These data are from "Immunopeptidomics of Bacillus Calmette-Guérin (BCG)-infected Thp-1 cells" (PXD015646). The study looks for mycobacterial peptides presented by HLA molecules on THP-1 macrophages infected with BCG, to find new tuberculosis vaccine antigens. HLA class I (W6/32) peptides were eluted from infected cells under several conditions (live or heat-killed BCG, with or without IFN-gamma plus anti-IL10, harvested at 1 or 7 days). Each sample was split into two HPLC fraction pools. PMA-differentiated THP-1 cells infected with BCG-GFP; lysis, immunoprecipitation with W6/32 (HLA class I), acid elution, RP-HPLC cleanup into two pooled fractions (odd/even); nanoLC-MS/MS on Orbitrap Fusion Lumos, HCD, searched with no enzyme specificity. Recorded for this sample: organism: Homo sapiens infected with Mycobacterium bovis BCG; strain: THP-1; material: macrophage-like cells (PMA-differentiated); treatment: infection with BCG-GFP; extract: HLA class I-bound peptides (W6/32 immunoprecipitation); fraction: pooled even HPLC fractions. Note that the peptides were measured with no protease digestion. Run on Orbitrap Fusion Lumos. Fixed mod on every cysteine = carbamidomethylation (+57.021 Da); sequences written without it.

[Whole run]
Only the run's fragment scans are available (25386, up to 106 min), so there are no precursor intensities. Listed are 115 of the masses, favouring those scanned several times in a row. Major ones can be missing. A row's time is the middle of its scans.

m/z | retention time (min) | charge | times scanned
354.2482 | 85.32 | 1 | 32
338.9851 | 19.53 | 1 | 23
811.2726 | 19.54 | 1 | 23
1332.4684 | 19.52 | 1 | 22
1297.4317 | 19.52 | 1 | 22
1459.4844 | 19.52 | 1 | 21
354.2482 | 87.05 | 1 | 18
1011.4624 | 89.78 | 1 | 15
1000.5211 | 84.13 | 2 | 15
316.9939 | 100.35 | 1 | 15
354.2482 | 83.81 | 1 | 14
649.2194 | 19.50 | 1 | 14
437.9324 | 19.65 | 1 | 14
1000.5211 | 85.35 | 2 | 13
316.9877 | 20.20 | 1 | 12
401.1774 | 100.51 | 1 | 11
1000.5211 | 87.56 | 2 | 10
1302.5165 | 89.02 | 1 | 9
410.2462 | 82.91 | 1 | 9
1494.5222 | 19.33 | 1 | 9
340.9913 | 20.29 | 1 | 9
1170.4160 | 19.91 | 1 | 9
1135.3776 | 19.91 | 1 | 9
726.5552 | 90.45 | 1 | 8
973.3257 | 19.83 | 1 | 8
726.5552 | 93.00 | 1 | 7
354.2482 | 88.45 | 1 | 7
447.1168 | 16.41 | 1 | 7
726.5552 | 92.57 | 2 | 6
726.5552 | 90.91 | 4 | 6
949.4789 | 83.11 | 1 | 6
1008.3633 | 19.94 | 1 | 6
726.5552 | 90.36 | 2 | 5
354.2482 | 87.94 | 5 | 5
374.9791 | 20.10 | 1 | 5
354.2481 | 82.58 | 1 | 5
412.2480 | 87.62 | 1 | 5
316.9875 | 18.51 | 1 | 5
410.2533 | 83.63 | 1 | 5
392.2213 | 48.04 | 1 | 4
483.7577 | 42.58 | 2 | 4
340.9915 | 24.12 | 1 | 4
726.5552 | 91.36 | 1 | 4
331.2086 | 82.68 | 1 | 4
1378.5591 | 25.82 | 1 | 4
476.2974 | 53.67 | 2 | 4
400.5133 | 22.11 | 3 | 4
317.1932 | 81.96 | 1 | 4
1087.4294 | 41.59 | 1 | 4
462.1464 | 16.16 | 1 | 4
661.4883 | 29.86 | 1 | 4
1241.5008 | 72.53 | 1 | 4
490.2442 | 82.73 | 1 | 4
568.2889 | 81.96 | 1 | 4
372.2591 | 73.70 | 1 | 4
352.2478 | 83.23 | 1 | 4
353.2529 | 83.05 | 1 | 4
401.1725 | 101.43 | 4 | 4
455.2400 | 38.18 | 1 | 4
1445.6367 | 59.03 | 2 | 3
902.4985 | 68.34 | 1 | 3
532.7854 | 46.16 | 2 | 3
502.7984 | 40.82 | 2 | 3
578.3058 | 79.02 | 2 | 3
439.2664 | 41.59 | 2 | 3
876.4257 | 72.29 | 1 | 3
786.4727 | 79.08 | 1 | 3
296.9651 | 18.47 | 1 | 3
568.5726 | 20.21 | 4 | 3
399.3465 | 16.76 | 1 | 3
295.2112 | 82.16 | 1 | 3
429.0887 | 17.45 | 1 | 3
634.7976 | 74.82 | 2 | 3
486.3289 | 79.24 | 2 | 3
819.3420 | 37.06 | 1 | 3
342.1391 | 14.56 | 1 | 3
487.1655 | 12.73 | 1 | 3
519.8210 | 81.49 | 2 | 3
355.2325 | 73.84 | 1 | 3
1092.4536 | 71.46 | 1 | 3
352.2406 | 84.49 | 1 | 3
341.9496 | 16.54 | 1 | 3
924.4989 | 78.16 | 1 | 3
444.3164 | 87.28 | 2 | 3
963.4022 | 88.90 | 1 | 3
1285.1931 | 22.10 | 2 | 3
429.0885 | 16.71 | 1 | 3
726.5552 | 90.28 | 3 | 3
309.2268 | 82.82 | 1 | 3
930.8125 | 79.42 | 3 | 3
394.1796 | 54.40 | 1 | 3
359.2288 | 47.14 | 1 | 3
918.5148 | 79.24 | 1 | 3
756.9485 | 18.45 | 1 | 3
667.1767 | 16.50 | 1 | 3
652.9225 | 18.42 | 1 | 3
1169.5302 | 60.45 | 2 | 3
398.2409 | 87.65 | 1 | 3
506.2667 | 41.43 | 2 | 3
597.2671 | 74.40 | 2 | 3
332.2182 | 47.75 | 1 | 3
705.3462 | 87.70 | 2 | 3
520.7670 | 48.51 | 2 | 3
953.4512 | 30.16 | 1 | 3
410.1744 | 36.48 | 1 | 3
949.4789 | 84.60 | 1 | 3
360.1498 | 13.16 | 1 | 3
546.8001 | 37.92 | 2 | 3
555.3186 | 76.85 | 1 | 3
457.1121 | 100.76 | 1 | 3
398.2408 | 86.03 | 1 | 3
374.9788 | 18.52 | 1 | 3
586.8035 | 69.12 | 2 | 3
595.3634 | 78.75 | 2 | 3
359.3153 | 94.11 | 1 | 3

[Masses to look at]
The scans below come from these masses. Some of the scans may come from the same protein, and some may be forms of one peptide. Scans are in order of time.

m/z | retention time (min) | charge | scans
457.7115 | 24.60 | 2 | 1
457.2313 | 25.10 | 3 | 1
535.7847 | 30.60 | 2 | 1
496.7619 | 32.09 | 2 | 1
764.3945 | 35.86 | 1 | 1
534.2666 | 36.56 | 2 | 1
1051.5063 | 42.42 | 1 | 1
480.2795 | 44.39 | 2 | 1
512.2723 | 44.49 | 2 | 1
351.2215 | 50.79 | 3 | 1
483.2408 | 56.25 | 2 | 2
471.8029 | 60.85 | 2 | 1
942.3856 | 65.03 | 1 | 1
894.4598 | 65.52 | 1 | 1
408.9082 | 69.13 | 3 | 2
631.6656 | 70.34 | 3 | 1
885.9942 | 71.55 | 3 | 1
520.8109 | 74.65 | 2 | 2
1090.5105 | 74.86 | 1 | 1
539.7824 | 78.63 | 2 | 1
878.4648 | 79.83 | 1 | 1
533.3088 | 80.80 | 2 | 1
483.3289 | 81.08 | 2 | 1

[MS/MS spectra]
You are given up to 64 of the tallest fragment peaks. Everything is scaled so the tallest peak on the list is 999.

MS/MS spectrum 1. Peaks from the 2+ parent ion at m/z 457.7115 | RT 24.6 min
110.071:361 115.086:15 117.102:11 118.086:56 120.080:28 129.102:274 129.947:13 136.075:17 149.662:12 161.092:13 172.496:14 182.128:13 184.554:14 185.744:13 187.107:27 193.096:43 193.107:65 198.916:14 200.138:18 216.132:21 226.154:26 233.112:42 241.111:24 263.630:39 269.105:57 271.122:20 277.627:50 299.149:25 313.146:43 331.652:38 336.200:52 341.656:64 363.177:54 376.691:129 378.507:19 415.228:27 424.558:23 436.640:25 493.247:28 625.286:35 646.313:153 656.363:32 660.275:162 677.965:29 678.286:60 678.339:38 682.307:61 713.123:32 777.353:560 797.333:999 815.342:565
Putative IDs:
#1 HMREAGDV, 0.98
From: Serine/arginine-rich splicing factor 1 (SRSF1, Q07955, Homo sapiens) (or a close relative)
Fragment assignments:
| m/z | ion |
|---|---|
| 110.071 | imm(H) |
| 118.086 | y1 |
| 233.112 | y2 |
| 241.111 | a2 |
| 269.105 | b2 |
| 277.627 | b4(2+) |
| 313.146 | b5(2+) |
| 341.656 | b6(2+) |
| 625.286 | b5 |
| 646.313 | y6 |
| 682.307 | b6 |
| 777.353 | y7 |
| 797.333 | b7 |

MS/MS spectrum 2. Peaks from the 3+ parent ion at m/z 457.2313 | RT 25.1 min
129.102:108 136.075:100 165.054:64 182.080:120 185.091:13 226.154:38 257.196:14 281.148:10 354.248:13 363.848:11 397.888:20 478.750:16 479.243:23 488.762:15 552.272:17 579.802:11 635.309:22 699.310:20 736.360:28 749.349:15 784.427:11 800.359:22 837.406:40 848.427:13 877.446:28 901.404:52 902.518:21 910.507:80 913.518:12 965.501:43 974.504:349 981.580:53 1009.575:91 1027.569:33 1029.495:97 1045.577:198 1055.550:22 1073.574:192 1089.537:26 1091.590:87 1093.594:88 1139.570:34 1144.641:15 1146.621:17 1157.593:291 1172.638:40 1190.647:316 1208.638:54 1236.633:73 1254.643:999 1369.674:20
Putative IDs:
#1 DPKKTTM(ox)RDVY, 0.99
From: Rab GDP dissociation inhibitor beta (GDI2, P50395, Homo sapiens)
Fragment assignments:
| m/z | ion |
|---|---|
| 136.075 | imm(Y) |
| 182.080 | y1 |
| 185.091 | a2 |
| 226.154 | internal PK |
| 257.196 | internal KK |
| 281.148 | y2 |
| 354.248 | internal PKK |
| 478.750 | b8-H2O(2+) |
| 479.243 | b8-NH3(2+) |
| 552.272 | y4 |
| 635.309 | y5-CH4SO |
| 699.310 | y5 |
| 736.360 | y6-CH4SO |
| 800.359 | y6 |
| 837.406 | y7-CH4SO |
| 901.404 | y7 |
| 910.507 | b8-CH4SO |
| 965.501 | y8-CH4SO |
| 974.504 | b8 |
| 1029.495 | y8 |
| 1089.537 | b9 |
| 1093.594 | y9-CH4SO |
| 1157.593 | y9 |
| 1190.647 | y10-CH4SO |
| 1236.633 | y10-H2O |
| 1254.643 | y10 |
| 1369.674 | precursor |

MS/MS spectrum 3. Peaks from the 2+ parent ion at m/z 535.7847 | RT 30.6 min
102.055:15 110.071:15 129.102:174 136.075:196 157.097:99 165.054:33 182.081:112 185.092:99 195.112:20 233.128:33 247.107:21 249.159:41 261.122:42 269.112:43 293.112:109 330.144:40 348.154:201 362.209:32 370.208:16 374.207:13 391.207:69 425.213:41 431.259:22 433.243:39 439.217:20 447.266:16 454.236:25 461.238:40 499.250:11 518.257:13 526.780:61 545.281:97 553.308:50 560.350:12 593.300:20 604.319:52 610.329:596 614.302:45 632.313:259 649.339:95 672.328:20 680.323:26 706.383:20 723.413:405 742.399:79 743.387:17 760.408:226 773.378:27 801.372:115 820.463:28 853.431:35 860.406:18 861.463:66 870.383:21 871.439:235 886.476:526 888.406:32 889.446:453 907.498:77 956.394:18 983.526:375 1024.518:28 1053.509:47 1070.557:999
Putative IDs:
#1 SPYIGKSRY, 0.99
From: Centriolin (CNTRL, Q7Z7A1, Homo sapiens)
Fragment assignments:
| m/z | ion |
|---|---|
| 136.075 | imm(Y) |
| 157.097 | a2 |
| 182.081 | y1 |
| 185.092 | b2 |
| 233.128 | internal PY-CO |
| 261.122 | internal PY |
| 330.144 | b3-H2O |
| 348.154 | b3 |
| 362.209 | y6(2+) |
| 374.207 | internal PYI |
| 425.213 | y3 |
| 433.243 | a4 |
| 461.238 | b4 |
| 518.257 | b5 |
| 526.780 | precursor-H2O(2+) |
| 553.308 | y4 |
| 593.300 | y5-NH3 |
| 610.329 | y5 |
| 706.383 | y6-NH3 |
| 723.413 | y6 |
| 886.476 | y7 |
| 983.526 | y8 |
| 1070.557 | precursor |

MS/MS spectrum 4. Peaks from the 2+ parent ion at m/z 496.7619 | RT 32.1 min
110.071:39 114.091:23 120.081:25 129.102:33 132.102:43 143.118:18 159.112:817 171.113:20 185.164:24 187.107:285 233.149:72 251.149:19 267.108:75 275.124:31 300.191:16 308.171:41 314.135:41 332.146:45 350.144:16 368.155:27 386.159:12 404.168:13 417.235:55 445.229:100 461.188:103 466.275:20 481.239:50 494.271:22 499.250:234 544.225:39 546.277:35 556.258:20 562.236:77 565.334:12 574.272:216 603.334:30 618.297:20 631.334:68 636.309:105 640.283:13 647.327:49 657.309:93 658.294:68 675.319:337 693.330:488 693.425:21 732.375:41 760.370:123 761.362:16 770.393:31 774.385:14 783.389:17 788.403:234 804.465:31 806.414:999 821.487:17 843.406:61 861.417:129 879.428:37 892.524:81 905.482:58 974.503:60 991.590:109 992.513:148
Putative IDs:
#1 SVIGHHETL, 0.99
From: Carbohydrate sulfotransferase 10 (CHST10, O43529, Homo sapiens)
Fragment assignments:
| m/z | ion |
|---|---|
| 110.071 | imm(H) |
| 114.091 | y1-H2O |
| 132.102 | y1 |
| 143.118 | internal IG-CO |
| 159.112 | a2 |
| 171.113 | internal IG |
| 187.107 | b2 |
| 233.149 | y2 |
| 267.108 | internal HE |
| 275.124 | internal HH |
| 300.191 | b3 |
| 308.171 | internal IGH |
| 332.146 | internal GHH |
| 350.144 | internal HET-H2O |
| 368.155 | internal HET |
| 386.159 | internal HHE-H2O |
| 404.168 | internal HHE |
| 445.229 | internal IGHH |
| 461.188 | internal GHHE |
| 466.275 | a5 |
| 481.239 | y4-H2O |
| 494.271 | b5 |
| 499.250 | y4 |
| 603.334 | a6 |
| 618.297 | y5-H2O |
| 631.334 | b6 |
| 636.309 | y5 |
| 675.319 | y6-H2O |
| 693.330 | y6 |
| 732.375 | a7 |
| 760.370 | b7 |
| 788.403 | y7-H2O |
| 806.414 | y7 |
| 843.406 | b8-H2O |
| 861.417 | b8 |
| 905.482 | y8 |
| 992.513 | precursor |

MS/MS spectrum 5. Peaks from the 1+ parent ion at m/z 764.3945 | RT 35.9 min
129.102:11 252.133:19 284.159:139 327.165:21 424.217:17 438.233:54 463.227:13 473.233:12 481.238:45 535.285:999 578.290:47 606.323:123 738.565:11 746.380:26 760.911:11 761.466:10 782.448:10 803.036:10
Putative IDs:
#1 SAAPPGPPA, 0.98
From: Ataxin-2-like protein (ATXN2L, Q8WWM7, Homo sapiens)
Fragment assignments:
| m/z | ion |
|---|---|
| 252.133 | internal PPG |
| 284.159 | y3 |
| 327.165 | b4 |
| 424.217 | b5 |
| 438.233 | y5 |
| 463.227 | b6-H2O |
| 481.238 | b6 |
| 535.285 | y6 |
| 578.290 | b7 |
| 606.323 | y7 |
| 746.380 | precursor-H2O |

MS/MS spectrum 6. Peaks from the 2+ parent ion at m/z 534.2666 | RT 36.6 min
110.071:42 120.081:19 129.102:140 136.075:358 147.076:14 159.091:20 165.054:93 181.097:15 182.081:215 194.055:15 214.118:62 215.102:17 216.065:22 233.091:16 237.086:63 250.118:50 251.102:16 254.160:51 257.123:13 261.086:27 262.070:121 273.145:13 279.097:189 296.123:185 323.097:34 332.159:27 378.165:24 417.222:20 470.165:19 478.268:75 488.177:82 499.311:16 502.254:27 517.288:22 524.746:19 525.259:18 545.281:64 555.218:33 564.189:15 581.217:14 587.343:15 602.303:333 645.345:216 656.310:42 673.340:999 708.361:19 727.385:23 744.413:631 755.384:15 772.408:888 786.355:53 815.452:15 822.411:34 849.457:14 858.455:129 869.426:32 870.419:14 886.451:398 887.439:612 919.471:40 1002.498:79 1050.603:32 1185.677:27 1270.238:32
Putative IDs:
#1 RPYQGAVNY, 0.99
From: Zinc finger protein 792 (ZNF792, Q3KQV3, Homo sapiens)
Fragment assignments:
| m/z | ion |
|---|---|
| 136.075 | imm(Y) |
| 182.081 | y1 |
| 214.118 | internal VN |
| 254.160 | b2 |
| 257.123 | internal QGA |
| 273.145 | b4(2+) |
| 279.097 | y2-NH3 |
| 296.123 | y2 |
| 378.165 | y3-NH3 |
| 417.222 | b3 |
| 517.288 | a4 |
| 525.259 | precursor-H2O(2+) |
| 545.281 | b4 |
| 602.303 | b5 |
| 645.345 | a6 |
| 656.310 | b6-NH3 |
| 673.340 | b6 |
| 744.413 | a7 |
| 755.384 | b7-NH3 |
| 772.408 | b7 |
| 858.455 | a8 |
| 869.426 | b8-NH3 |
| 886.451 | b8 |

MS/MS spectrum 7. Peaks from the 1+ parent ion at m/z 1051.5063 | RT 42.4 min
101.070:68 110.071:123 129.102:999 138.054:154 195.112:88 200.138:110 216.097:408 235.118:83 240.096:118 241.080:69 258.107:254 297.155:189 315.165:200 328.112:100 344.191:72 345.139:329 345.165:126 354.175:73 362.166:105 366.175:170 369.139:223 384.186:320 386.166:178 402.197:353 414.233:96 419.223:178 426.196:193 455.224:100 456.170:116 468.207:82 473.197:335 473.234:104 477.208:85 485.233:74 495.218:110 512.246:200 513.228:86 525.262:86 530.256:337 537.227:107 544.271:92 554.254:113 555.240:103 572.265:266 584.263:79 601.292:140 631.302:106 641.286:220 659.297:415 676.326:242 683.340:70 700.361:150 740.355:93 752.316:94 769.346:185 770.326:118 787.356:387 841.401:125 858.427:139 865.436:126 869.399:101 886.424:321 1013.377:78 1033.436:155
Putative IDs:
#1 DAKSQEQVF, 0.99
From: Centriolin (CNTRL, Q7Z7A1, Homo sapiens)
Fragment assignments:
| m/z | ion |
|---|---|
| 101.070 | imm(Q) |
| 315.165 | b3 |
| 344.191 | internal KSQ |
| 345.139 | internal SQE |
| 384.186 | b4-H2O |
| 386.166 | internal QEQ |
| 402.197 | b4 |
| 473.197 | internal SQEQ |
| 473.234 | internal KSQE |
| 485.233 | internal QEQV |
| 512.246 | b5-H2O |
| 513.228 | b5-NH3 |
| 530.256 | b5 |
| 631.302 | a6 |
| 641.286 | b6-H2O |
| 659.297 | b6 |
| 769.346 | b7-H2O |
| 770.326 | b7-NH3 |
| 787.356 | b7 |
| 858.427 | a8 |
| 865.436 | y7 |
| 869.399 | b8-NH3 |
| 886.424 | b8 |

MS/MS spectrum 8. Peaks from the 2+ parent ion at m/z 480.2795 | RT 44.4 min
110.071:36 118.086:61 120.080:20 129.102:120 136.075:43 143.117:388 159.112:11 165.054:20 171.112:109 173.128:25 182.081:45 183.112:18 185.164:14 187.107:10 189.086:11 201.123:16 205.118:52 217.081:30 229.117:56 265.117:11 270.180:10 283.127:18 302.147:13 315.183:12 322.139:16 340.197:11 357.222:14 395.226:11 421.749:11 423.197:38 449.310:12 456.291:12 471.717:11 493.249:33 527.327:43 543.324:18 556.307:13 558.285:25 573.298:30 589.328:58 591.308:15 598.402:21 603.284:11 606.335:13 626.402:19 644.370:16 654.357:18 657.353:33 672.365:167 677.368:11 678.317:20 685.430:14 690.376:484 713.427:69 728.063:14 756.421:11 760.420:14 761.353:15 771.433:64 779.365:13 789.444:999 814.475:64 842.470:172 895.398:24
Putative IDs:
#1 GIVTRVSEV, 0.99
From: DNA replication licensing factor MCM7 (MCM7, P33993, Homo sapiens)
Fragment assignments:
| m/z | ion |
|---|---|
| 118.086 | y1 |
| 143.117 | a2 |
| 159.112 | internal VS-CO |
| 171.112 | b2 |
| 173.128 | internal VT-CO |
| 183.112 | internal VT-H2O |
| 187.107 | internal VS |
| 189.086 | internal SE-CO |
| 201.123 | internal VT |
| 217.081 | internal SE |
| 229.117 | y2-H2O |
| 270.180 | b3 |
| 357.222 | b7(2+) |
| 395.226 | y7(2+) |
| 456.291 | internal VTRV |
| 527.327 | b5 |
| 589.328 | y5 |
| 598.402 | a6 |
| 626.402 | b6 |
| 672.365 | y6-H2O |
| 685.430 | a7 |
| 690.376 | y6 |
| 713.427 | b7 |
| 771.433 | y7-H2O |
| 789.444 | y7 |
| 814.475 | a8 |
| 842.470 | b8 |

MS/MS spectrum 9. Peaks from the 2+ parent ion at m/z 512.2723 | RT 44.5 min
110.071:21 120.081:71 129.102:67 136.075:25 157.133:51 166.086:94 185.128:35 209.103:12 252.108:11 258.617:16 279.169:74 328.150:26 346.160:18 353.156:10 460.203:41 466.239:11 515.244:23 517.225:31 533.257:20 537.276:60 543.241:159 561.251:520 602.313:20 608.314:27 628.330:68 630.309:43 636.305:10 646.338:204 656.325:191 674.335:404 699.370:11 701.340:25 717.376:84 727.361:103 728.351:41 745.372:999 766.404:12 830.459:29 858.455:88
Putative IDs:
#1 HAHNTIAIF, 0.99
From: Inhibitor of nuclear factor kappa-B kinase subunit epsilon (IKBKE, Q14164, Homo sapiens)
Fragment assignments:
| m/z | ion |
|---|---|
| 110.071 | imm(H) |
| 120.081 | imm(F) |
| 157.133 | internal IA-CO |
| 166.086 | y1 |
| 185.128 | internal IA |
| 209.103 | b2 |
| 252.108 | internal HN |
| 279.169 | y2 |
| 328.150 | b3-H2O |
| 346.160 | b3 |
| 353.156 | internal HNT |
| 460.203 | b4 |
| 466.239 | internal HNTI |
| 533.257 | a5 |
| 543.241 | b5-H2O |
| 561.251 | b5 |
| 646.338 | a6 |
| 656.325 | b6-H2O |
| 674.335 | b6 |
| 717.376 | a7 |
| 727.361 | b7-H2O |
| 728.351 | b7-NH3 |
| 745.372 | b7 |
| 830.459 | a8 |
| 858.455 | b8 |

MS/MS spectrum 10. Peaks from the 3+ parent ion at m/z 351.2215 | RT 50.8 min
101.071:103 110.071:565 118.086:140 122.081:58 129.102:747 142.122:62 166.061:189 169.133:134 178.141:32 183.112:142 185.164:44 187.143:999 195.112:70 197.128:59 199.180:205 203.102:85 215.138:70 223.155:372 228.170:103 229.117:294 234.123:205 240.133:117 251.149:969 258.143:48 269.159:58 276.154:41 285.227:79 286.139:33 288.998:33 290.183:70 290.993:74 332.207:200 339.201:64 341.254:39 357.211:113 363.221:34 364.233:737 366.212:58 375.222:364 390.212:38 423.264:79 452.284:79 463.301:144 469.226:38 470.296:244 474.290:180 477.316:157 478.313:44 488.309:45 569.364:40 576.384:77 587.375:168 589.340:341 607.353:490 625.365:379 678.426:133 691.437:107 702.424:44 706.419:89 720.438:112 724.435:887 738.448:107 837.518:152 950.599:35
Putative IDs:
#1 TLLHLVKEV, 0.99
From: Protein DOP1B (DOP1B, Q9Y3R5, Homo sapiens)
Fragment assignments:
| m/z | ion |
|---|---|
| 110.071 | imm(H) |
| 118.086 | y1 |
| 187.143 | a2 |
| 197.128 | b2-H2O |
| 215.138 | b2 |
| 229.117 | y2-H2O |
| 341.254 | internal LVK |
| 357.211 | y3-H2O |
| 364.233 | internal LLH |
| 375.222 | y3 |
| 463.301 | internal LHLV |
| 470.296 | internal LVKE |
| 474.290 | y4 |
| 477.316 | internal LLHL |
| 478.313 | internal HLVK |
| 569.364 | y5-H2O |
| 587.375 | y5 |
| 706.419 | y6-H2O |
| 724.435 | y6 |
| 837.518 | y7 |
| 950.599 | y8 |

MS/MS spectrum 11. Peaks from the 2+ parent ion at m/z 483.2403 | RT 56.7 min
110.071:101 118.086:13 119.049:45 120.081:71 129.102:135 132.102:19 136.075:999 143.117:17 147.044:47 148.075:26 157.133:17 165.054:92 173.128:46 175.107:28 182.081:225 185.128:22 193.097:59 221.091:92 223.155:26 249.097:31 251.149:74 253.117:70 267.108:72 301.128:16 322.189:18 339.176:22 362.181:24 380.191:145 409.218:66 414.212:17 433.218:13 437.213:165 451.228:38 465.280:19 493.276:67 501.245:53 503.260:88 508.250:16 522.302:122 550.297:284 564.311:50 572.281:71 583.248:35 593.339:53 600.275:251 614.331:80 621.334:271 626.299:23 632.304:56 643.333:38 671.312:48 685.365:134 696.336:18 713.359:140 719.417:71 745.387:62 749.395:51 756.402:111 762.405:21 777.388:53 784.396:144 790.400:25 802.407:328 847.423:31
Putative IDs:
#1 YGLEHLAY, 0.99
From: Methionine synthase (MTR, Q99707, Homo sapiens)
Fragment assignments:
| m/z | ion |
|---|---|
| 110.071 | imm(H) |
| 136.075 | imm(Y) |
| 157.133 | internal LA-CO |
| 182.081 | y1 |
| 185.128 | internal LA |
| 193.097 | a2 |
| 221.091 | b2 |
| 223.155 | internal HL-CO |
| 249.097 | internal EH-H2O |
| 251.149 | internal HL |
| 253.117 | y2 |
| 267.108 | internal EH |
| 322.189 | internal HLA |
| 362.181 | internal LEH-H2O |
| 380.191 | internal LEH |
| 437.213 | internal GLEH |
| 451.228 | internal EHLA |
| 493.276 | internal LEHL |
| 503.260 | y4 |
| 572.281 | a5 |
| 600.275 | b5 |
| 632.304 | y5 |
| 685.365 | a6 |
| 713.359 | b6 |
| 745.387 | y6 |
| 756.402 | a7 |
| 784.396 | b7 |
| 802.407 | y7 |

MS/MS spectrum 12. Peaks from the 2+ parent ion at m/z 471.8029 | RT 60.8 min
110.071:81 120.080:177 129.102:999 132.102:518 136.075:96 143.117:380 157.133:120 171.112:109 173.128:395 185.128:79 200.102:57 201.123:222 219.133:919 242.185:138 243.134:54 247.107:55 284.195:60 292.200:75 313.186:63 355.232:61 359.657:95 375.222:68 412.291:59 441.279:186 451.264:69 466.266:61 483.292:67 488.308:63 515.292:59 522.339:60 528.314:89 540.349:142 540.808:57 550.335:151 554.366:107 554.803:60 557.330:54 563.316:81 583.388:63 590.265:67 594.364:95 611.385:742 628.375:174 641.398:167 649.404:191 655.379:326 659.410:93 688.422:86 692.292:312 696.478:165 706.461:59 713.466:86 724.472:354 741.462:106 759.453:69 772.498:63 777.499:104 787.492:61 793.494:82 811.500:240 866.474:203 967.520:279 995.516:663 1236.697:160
Putative IDs:
#1 GLLKQAISI, 0.99
From: BLOC-1-related complex subunit 8 (BORCS8, Q96FH0, Homo sapiens)
Fragment assignments:
| m/z | ion |
|---|---|
| 132.102 | y1 |
| 143.117 | a2 |
| 171.112 | b2 |
| 201.123 | y2-H2O |
| 219.133 | y2 |
| 284.195 | b3 |
| 313.186 | internal QAI |
| 412.291 | b4 |
| 441.279 | internal LKQA |
| 522.339 | b5-H2O |
| 540.349 | b5 |
| 583.388 | a6 |
| 594.364 | b6-NH3 |
| 611.385 | b6 |
| 641.398 | y6-H2O |
| 659.410 | y6 |
| 696.478 | a7 |
| 706.461 | b7-H2O |
| 724.472 | b7 |
| 772.498 | y7 |
| 793.494 | b8-H2O |
| 811.500 | b8 |

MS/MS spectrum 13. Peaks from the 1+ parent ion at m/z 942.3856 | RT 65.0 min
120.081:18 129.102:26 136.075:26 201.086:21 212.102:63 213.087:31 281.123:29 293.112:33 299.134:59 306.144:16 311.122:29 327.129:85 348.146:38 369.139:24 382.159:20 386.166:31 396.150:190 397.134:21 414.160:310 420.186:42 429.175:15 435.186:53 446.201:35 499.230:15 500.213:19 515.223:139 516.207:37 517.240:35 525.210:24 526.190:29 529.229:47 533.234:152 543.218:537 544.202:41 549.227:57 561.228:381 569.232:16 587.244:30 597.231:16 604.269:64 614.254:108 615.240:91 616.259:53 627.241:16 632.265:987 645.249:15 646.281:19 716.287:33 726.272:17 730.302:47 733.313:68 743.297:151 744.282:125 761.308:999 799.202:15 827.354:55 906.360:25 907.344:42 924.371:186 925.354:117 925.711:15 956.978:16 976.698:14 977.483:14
Putative IDs:
#1 DPNSFAEY, 0.99
From: Protein Bop (RTL10, Q7L3V2, Homo sapiens)
Fragment assignments:
| m/z | ion |
|---|---|
| 120.081 | imm(F) |
| 136.075 | imm(Y) |
| 201.086 | internal AE |
| 212.102 | internal PN |
| 213.087 | b2 |
| 293.112 | y2-H2O |
| 299.134 | a3 |
| 306.144 | internal SFA |
| 311.122 | y2 |
| 327.129 | b3 |
| 382.159 | y3 |
| 386.166 | a4 |
| 396.150 | b4-H2O |
| 397.134 | b4-NH3 |
| 414.160 | b4 |
| 420.186 | internal NSFA |
| 435.186 | internal SFAE |
| 446.201 | internal PNSF |
| 517.240 | internal PNSFA |
| 529.229 | y4 |
| 533.234 | a5 |
| 543.218 | b5-H2O |
| 544.202 | b5-NH3 |
| 561.228 | b5 |
| 604.269 | a6 |
| 614.254 | b6-H2O |
| 615.240 | b6-NH3 |
| 616.259 | y5 |
| 632.265 | b6 |
| 646.281 | internal PNSFAE |
| 730.302 | y6 |
| 733.313 | a7 |
| 743.297 | b7-H2O |
| 744.282 | b7-NH3 |
| 761.308 | b7 |
| 827.354 | y7 |
| 924.371 | precursor-H2O |
| 925.354 | precursor-NH3 |

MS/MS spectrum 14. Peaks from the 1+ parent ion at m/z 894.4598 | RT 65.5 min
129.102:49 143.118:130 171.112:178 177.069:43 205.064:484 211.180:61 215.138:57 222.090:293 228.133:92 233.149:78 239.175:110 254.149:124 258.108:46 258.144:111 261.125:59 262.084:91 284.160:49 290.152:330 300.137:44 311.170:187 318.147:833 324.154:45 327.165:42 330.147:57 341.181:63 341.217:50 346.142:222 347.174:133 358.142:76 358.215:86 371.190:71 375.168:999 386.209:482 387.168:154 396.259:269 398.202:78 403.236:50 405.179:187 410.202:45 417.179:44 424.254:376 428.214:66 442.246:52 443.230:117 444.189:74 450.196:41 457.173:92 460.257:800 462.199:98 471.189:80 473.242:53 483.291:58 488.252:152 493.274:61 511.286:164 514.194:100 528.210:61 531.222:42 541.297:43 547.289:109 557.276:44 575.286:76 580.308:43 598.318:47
Putative IDs:
#1 GLM(ox)GISSTL, 0.99
From: NF-kappa-B inhibitor epsilon (NFKBIE, O00221, Homo sapiens)
Fragment assignments:
| m/z | ion |
|---|---|
| 143.118 | a2 |
| 171.112 | b2 |
| 215.138 | y2-H2O |
| 233.149 | y2 |
| 254.149 | b3-CH4SO |
| 258.144 | internal GIS |
| 290.152 | a3 |
| 311.170 | b4-CH4SO |
| 318.147 | b3 |
| 347.174 | a4 |
| 375.168 | b4 |
| 405.179 | internal M(ox)GIS |
| 424.254 | b5-CH4SO |
| 460.257 | a5 |
| 488.252 | b5 |
| 511.286 | b6-CH4SO |
| 547.289 | a6 |
| 557.276 | b6-H2O |
| 575.286 | b6 |
| 598.318 | b7-CH4SO |

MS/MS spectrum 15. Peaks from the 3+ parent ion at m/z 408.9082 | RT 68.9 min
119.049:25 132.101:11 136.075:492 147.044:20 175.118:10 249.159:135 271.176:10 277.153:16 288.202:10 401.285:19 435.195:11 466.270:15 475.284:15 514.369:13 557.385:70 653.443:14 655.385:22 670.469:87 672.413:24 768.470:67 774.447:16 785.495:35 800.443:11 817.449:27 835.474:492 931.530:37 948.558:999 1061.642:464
Putative IDs:
#1 YLYDRLLRI, 0.99
From: DNA replication complex GINS protein PSF1 (GINS1, Q14691, Homo sapiens)
Fragment assignments:
| m/z | ion |
|---|---|
| 132.101 | y1 |
| 136.075 | imm(Y) |
| 249.159 | a2 |
| 271.176 | y2-NH3 |
| 277.153 | b2 |
| 288.202 | y2 |
| 401.285 | y3 |
| 435.195 | internal YDR |
| 466.270 | y7-NH3(2+) |
| 514.369 | y4 |
| 653.443 | y5-NH3 |
| 670.469 | y5 |
| 768.470 | y6-NH3 |
| 785.495 | y6 |
| 931.530 | y7-NH3 |
| 948.558 | y7 |
| 1061.642 | y8 |

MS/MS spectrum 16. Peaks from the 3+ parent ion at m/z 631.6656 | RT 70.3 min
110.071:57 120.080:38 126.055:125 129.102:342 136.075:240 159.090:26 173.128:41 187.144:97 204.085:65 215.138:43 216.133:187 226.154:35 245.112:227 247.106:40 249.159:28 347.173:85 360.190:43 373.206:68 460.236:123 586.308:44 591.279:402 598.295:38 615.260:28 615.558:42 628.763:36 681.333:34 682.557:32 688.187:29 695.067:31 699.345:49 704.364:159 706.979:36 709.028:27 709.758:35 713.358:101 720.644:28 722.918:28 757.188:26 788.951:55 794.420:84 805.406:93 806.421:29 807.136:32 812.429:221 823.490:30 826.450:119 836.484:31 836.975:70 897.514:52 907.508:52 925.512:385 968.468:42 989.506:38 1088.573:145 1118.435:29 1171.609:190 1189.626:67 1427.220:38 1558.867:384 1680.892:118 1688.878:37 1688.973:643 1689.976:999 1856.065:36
Putative IDs:
#1 VPTHYTLLYTIMSKPE, 0.99
From: Interferon alpha/beta receptor 2 (IFNAR2, P48551, Homo sapiens)
Fragment assignments:
| m/z | ion |
|---|---|
| 110.071 | imm(H) |
| 136.075 | imm(Y) |
| 245.112 | y2 |
| 347.173 | internal MSK |
| 373.206 | y3 |
| 460.236 | y4 |
| 586.308 | b10-H2O(2+) |
| 591.279 | y5 |
| 598.295 | b5 |
| 681.333 | b6-H2O |
| 699.345 | b6 |
| 704.364 | y6 |
| 713.358 | internal PTHYTL |
| 794.420 | b7-H2O |
| 805.406 | y7 |
| 812.429 | b7 |
| 897.514 | a8 |
| 907.508 | b8-H2O |
| 925.512 | b8 |
| 968.468 | y8 |
| 1088.573 | b9 |
| 1171.609 | b10-H2O |
| 1189.626 | b10 |

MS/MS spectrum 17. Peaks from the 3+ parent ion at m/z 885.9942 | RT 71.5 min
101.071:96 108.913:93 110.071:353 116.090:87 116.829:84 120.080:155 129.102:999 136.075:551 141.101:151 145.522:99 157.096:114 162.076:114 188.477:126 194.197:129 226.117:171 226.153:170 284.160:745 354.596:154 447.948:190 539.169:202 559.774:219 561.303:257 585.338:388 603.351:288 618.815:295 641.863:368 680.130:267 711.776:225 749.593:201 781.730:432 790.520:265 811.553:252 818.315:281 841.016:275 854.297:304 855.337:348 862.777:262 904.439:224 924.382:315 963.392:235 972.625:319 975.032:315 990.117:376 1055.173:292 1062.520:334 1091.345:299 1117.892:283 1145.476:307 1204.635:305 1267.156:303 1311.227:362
Putative IDs: not identified

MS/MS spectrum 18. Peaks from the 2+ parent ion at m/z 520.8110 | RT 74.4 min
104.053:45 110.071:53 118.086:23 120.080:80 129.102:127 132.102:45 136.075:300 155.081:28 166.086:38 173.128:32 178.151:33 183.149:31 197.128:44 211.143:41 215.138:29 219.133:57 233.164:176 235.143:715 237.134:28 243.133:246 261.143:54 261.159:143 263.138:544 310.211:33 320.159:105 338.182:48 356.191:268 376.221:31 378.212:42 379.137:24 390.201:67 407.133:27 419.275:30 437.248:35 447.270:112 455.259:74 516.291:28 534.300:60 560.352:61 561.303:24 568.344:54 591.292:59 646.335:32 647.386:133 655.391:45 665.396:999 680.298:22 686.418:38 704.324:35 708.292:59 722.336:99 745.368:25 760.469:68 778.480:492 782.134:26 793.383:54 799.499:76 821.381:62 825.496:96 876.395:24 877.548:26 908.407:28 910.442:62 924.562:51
Putative IDs:
#1 YVLPLVHSL, 0.99
From: Plexin-D1 (PLXND1, Q9Y4D7, Homo sapiens)
Fragment assignments:
| m/z | ion |
|---|---|
| 110.071 | imm(H) |
| 132.102 | y1 |
| 136.075 | imm(Y) |
| 183.149 | internal LP-CO |
| 211.143 | internal LP |
| 219.133 | y2 |
| 235.143 | a2 |
| 237.134 | internal VH |
| 263.138 | b2 |
| 310.211 | internal VLP |
| 338.182 | y3-H2O |
| 356.191 | y3 |
| 376.221 | b3 |
| 437.248 | y4-H2O |
| 447.270 | internal PLVH |
| 455.259 | y4 |
| 534.300 | internal PLVHS |
| 568.344 | y5 |
| 647.386 | y6-H2O |
| 665.396 | y6 |
| 760.469 | y7-H2O |
| 778.480 | y7 |
| 877.548 | y8 |

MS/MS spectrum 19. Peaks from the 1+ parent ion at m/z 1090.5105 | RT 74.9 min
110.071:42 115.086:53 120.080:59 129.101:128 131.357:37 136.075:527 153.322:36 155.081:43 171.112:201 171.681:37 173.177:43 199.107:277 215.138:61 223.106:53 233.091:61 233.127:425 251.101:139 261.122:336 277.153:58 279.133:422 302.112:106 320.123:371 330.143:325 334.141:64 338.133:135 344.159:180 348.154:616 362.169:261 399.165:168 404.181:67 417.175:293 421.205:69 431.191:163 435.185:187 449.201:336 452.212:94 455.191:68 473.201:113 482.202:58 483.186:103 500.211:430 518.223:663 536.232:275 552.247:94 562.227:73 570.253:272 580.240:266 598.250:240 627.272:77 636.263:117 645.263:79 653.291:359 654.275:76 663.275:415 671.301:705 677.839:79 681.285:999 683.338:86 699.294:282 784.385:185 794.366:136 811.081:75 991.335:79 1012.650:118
Putative IDs:
#1 TPYSSYIPY, 0.99
From: Ataxin-2-like protein (ATXN2L, Q8WWM7, Homo sapiens)
Fragment assignments:
| m/z | ion |
|---|---|
| 136.075 | imm(Y) |
| 171.112 | a2 |
| 199.107 | b2 |
| 261.122 | y2-H2O |
| 279.133 | y2 |
| 320.123 | internal YSS-H2O |
| 330.143 | internal PYS-H2O |
| 338.133 | internal YSS |
| 348.154 | internal PYS |
| 362.169 | b3 |
| 421.205 | a4 |
| 431.191 | b4-H2O |
| 435.185 | internal PYSS |
| 449.201 | b4 |
| 518.223 | b5-H2O |
| 536.232 | b5 |
| 598.250 | internal PYSSY |
| 671.301 | a6 |
| 681.285 | b6-H2O |
| 699.294 | b6 |
| 794.366 | b7-H2O |

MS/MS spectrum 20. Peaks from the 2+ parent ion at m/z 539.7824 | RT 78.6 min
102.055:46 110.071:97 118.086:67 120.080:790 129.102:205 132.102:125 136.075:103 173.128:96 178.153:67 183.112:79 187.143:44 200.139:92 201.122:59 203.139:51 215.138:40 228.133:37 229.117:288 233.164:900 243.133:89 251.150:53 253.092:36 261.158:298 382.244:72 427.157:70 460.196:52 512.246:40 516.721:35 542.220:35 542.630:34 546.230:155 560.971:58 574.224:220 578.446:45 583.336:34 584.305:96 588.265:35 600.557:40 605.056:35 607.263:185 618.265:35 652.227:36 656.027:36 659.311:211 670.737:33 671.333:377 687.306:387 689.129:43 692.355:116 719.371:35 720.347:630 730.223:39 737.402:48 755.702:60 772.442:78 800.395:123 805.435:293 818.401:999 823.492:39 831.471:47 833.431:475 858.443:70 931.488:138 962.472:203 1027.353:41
Putative IDs:
#1 FLFSSDHLI, 0.98
From: Unconventional myosin-Ib (MYO1B, O43795, Homo sapiens)
Fragment assignments:
| m/z | ion |
|---|---|
| 110.071 | imm(H) |
| 120.080 | imm(F) |
| 132.102 | y1 |
| 233.164 | a2 |
| 251.150 | internal HL |
| 253.092 | internal DH |
| 261.158 | b2 |
| 382.244 | y3 |
| 427.157 | internal SSDH |
| 584.305 | y5 |
| 671.333 | y6 |
| 800.395 | y7-H2O |
| 818.401 | y7 |
| 931.488 | y8 |

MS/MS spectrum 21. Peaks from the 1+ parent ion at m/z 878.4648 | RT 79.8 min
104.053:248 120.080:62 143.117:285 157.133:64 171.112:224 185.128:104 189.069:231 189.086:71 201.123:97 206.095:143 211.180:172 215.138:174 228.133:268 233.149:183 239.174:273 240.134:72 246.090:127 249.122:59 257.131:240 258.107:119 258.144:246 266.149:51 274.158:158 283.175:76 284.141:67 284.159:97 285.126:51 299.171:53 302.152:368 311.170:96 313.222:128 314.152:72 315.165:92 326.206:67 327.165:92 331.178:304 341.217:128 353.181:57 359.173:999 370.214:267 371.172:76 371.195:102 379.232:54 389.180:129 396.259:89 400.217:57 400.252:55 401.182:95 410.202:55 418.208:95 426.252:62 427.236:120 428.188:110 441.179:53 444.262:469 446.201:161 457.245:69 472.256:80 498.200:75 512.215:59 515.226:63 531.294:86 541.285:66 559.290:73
Against scan 14, the neutral mass is about 16.00 Da lighter. Shared peaks include that scan's b2 and y2. Moved by the same mass: that scan's b3 to 302.152, b4 to 359.173, b5 to 472.256, b6 to 559.290.
Putative IDs:
#1 GLMGISSTL, 0.99
From: NF-kappa-B inhibitor epsilon (NFKBIE, O00221, Homo sapiens)
Fragment assignments:
| m/z | ion |
|---|---|
| 104.053 | imm(M) |
| 143.117 | a2 |
| 171.112 | b2 |
| 215.138 | y2-H2O |
| 233.149 | y2 |
| 240.134 | internal GIS-H2O |
| 258.144 | internal GIS |
| 274.158 | a3 |
| 302.152 | b3 |
| 331.178 | a4 |
| 359.173 | b4 |
| 389.180 | internal MGIS |
| 444.262 | a5 |
| 472.256 | b5 |
| 531.294 | a6 |
| 559.290 | b6 |

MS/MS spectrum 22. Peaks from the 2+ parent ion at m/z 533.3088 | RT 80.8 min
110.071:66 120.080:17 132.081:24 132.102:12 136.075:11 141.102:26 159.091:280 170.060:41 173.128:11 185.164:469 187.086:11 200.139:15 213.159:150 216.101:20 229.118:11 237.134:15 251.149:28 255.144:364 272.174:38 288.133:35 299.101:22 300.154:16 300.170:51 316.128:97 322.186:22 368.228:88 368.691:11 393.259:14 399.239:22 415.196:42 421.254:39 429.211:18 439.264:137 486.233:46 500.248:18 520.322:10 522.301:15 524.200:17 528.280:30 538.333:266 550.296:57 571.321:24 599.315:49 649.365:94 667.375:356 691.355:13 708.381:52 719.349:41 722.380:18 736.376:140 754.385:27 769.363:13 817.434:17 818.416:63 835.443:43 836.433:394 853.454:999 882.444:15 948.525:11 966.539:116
Putative IDs:
#1 VLWEVALHV, 0.99
From: Ran-binding protein 6 (RANBP6, O60518, Homo sapiens)
Fragment assignments:
| m/z | ion |
|---|---|
| 110.071 | imm(H) |
| 159.091 | imm(W) |
| 185.164 | a2 |
| 213.159 | b2 |
| 229.118 | internal EV |
| 237.134 | y2-H2O |
| 251.149 | internal LH |
| 255.144 | y2 |
| 272.174 | internal LW-CO |
| 288.133 | internal WE-CO |
| 300.154 | internal EVA |
| 300.170 | internal LW |
| 316.128 | internal WE |
| 322.186 | internal ALH |
| 368.228 | y3 |
| 399.239 | b3 |
| 415.196 | internal WEV |
| 421.254 | y4-H2O |
| 429.211 | internal LWE |
| 439.264 | y4 |
| 486.233 | internal WEVA |
| 528.280 | b4 |
| 538.333 | y5 |
| 649.365 | y6-H2O |
| 667.375 | y6 |
| 835.443 | y7-H2O |
| 853.454 | y7 |
| 948.525 | b8 |
| 966.539 | y8 |

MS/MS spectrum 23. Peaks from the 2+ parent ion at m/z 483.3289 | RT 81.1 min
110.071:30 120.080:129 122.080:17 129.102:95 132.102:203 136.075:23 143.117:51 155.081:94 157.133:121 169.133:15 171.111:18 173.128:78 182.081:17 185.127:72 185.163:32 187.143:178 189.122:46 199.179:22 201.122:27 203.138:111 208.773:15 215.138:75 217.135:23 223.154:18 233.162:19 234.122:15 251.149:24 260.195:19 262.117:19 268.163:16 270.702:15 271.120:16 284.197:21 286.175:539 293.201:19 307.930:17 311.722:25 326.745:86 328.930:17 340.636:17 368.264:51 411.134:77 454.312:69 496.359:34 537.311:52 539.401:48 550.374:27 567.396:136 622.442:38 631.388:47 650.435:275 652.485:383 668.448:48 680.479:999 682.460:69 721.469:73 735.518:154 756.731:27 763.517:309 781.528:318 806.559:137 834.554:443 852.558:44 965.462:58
Putative IDs: no reliable match

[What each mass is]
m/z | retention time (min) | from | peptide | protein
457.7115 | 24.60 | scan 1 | HMREAGDV | SRSF1 (or a close relative)
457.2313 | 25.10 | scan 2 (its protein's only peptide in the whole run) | DPKKTTM(ox)RDVY | GDI2 (rests on one peptide)
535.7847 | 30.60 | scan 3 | SPYIGKSRY | CNTRL
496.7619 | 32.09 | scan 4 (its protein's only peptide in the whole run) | SVIGHHETL | CHST10 (rests on one peptide)
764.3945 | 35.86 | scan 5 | SAAPPGPPA | ATXN2L
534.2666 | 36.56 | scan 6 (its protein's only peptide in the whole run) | RPYQGAVNY | ZNF792 (rests on one peptide)
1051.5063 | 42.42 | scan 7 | DAKSQEQVF | CNTRL
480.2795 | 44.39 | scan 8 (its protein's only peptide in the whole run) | GIVTRVSEV | MCM7 (rests on one peptide)
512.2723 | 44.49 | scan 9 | HAHNTIAIF | IKBKE
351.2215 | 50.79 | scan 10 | TLLHLVKEV | DOP1B
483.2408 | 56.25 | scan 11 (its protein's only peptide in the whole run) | YGLEHLAY | MTR (rests on one peptide)
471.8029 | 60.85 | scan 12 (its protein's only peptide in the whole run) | GLLKQAISI | BORCS8 (rests on one peptide)
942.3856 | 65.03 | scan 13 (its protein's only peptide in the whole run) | DPNSFAEY | RTL10 (rests on one peptide)
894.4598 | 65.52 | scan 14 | GLM(ox)GISSTL | NFKBIE
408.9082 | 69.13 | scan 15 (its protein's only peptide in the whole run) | YLYDRLLRI | GINS1 (rests on one peptide)
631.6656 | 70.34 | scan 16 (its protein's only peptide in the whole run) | VPTHYTLLYTIMSKPE | IFNAR2 (rests on one peptide)
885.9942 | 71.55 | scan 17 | unassigned | -
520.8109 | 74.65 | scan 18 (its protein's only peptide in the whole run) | YVLPLVHSL | PLXND1 (rests on one peptide)
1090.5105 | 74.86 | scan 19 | TPYSSYIPY | ATXN2L
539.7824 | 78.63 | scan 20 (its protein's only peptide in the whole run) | FLFSSDHLI | MYO1B (rests on one peptide)
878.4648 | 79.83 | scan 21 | GLMGISSTL | NFKBIE
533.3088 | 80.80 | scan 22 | VLWEVALHV | RANBP6
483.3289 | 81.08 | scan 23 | unassigned | -

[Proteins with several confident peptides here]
- Scans 3 and 7: 2 peptides of Centriolin (CNTRL, Q7Z7A1, Homo sapiens). These scans cover residues 385-393 and 962-970 of its 2325 residues.
- Scans 5 and 19: 2 peptides of Ataxin-2-like protein (ATXN2L, Q8WWM7, Homo sapiens). These scans cover residues 45-53 and 782-790 of its 1075 residues.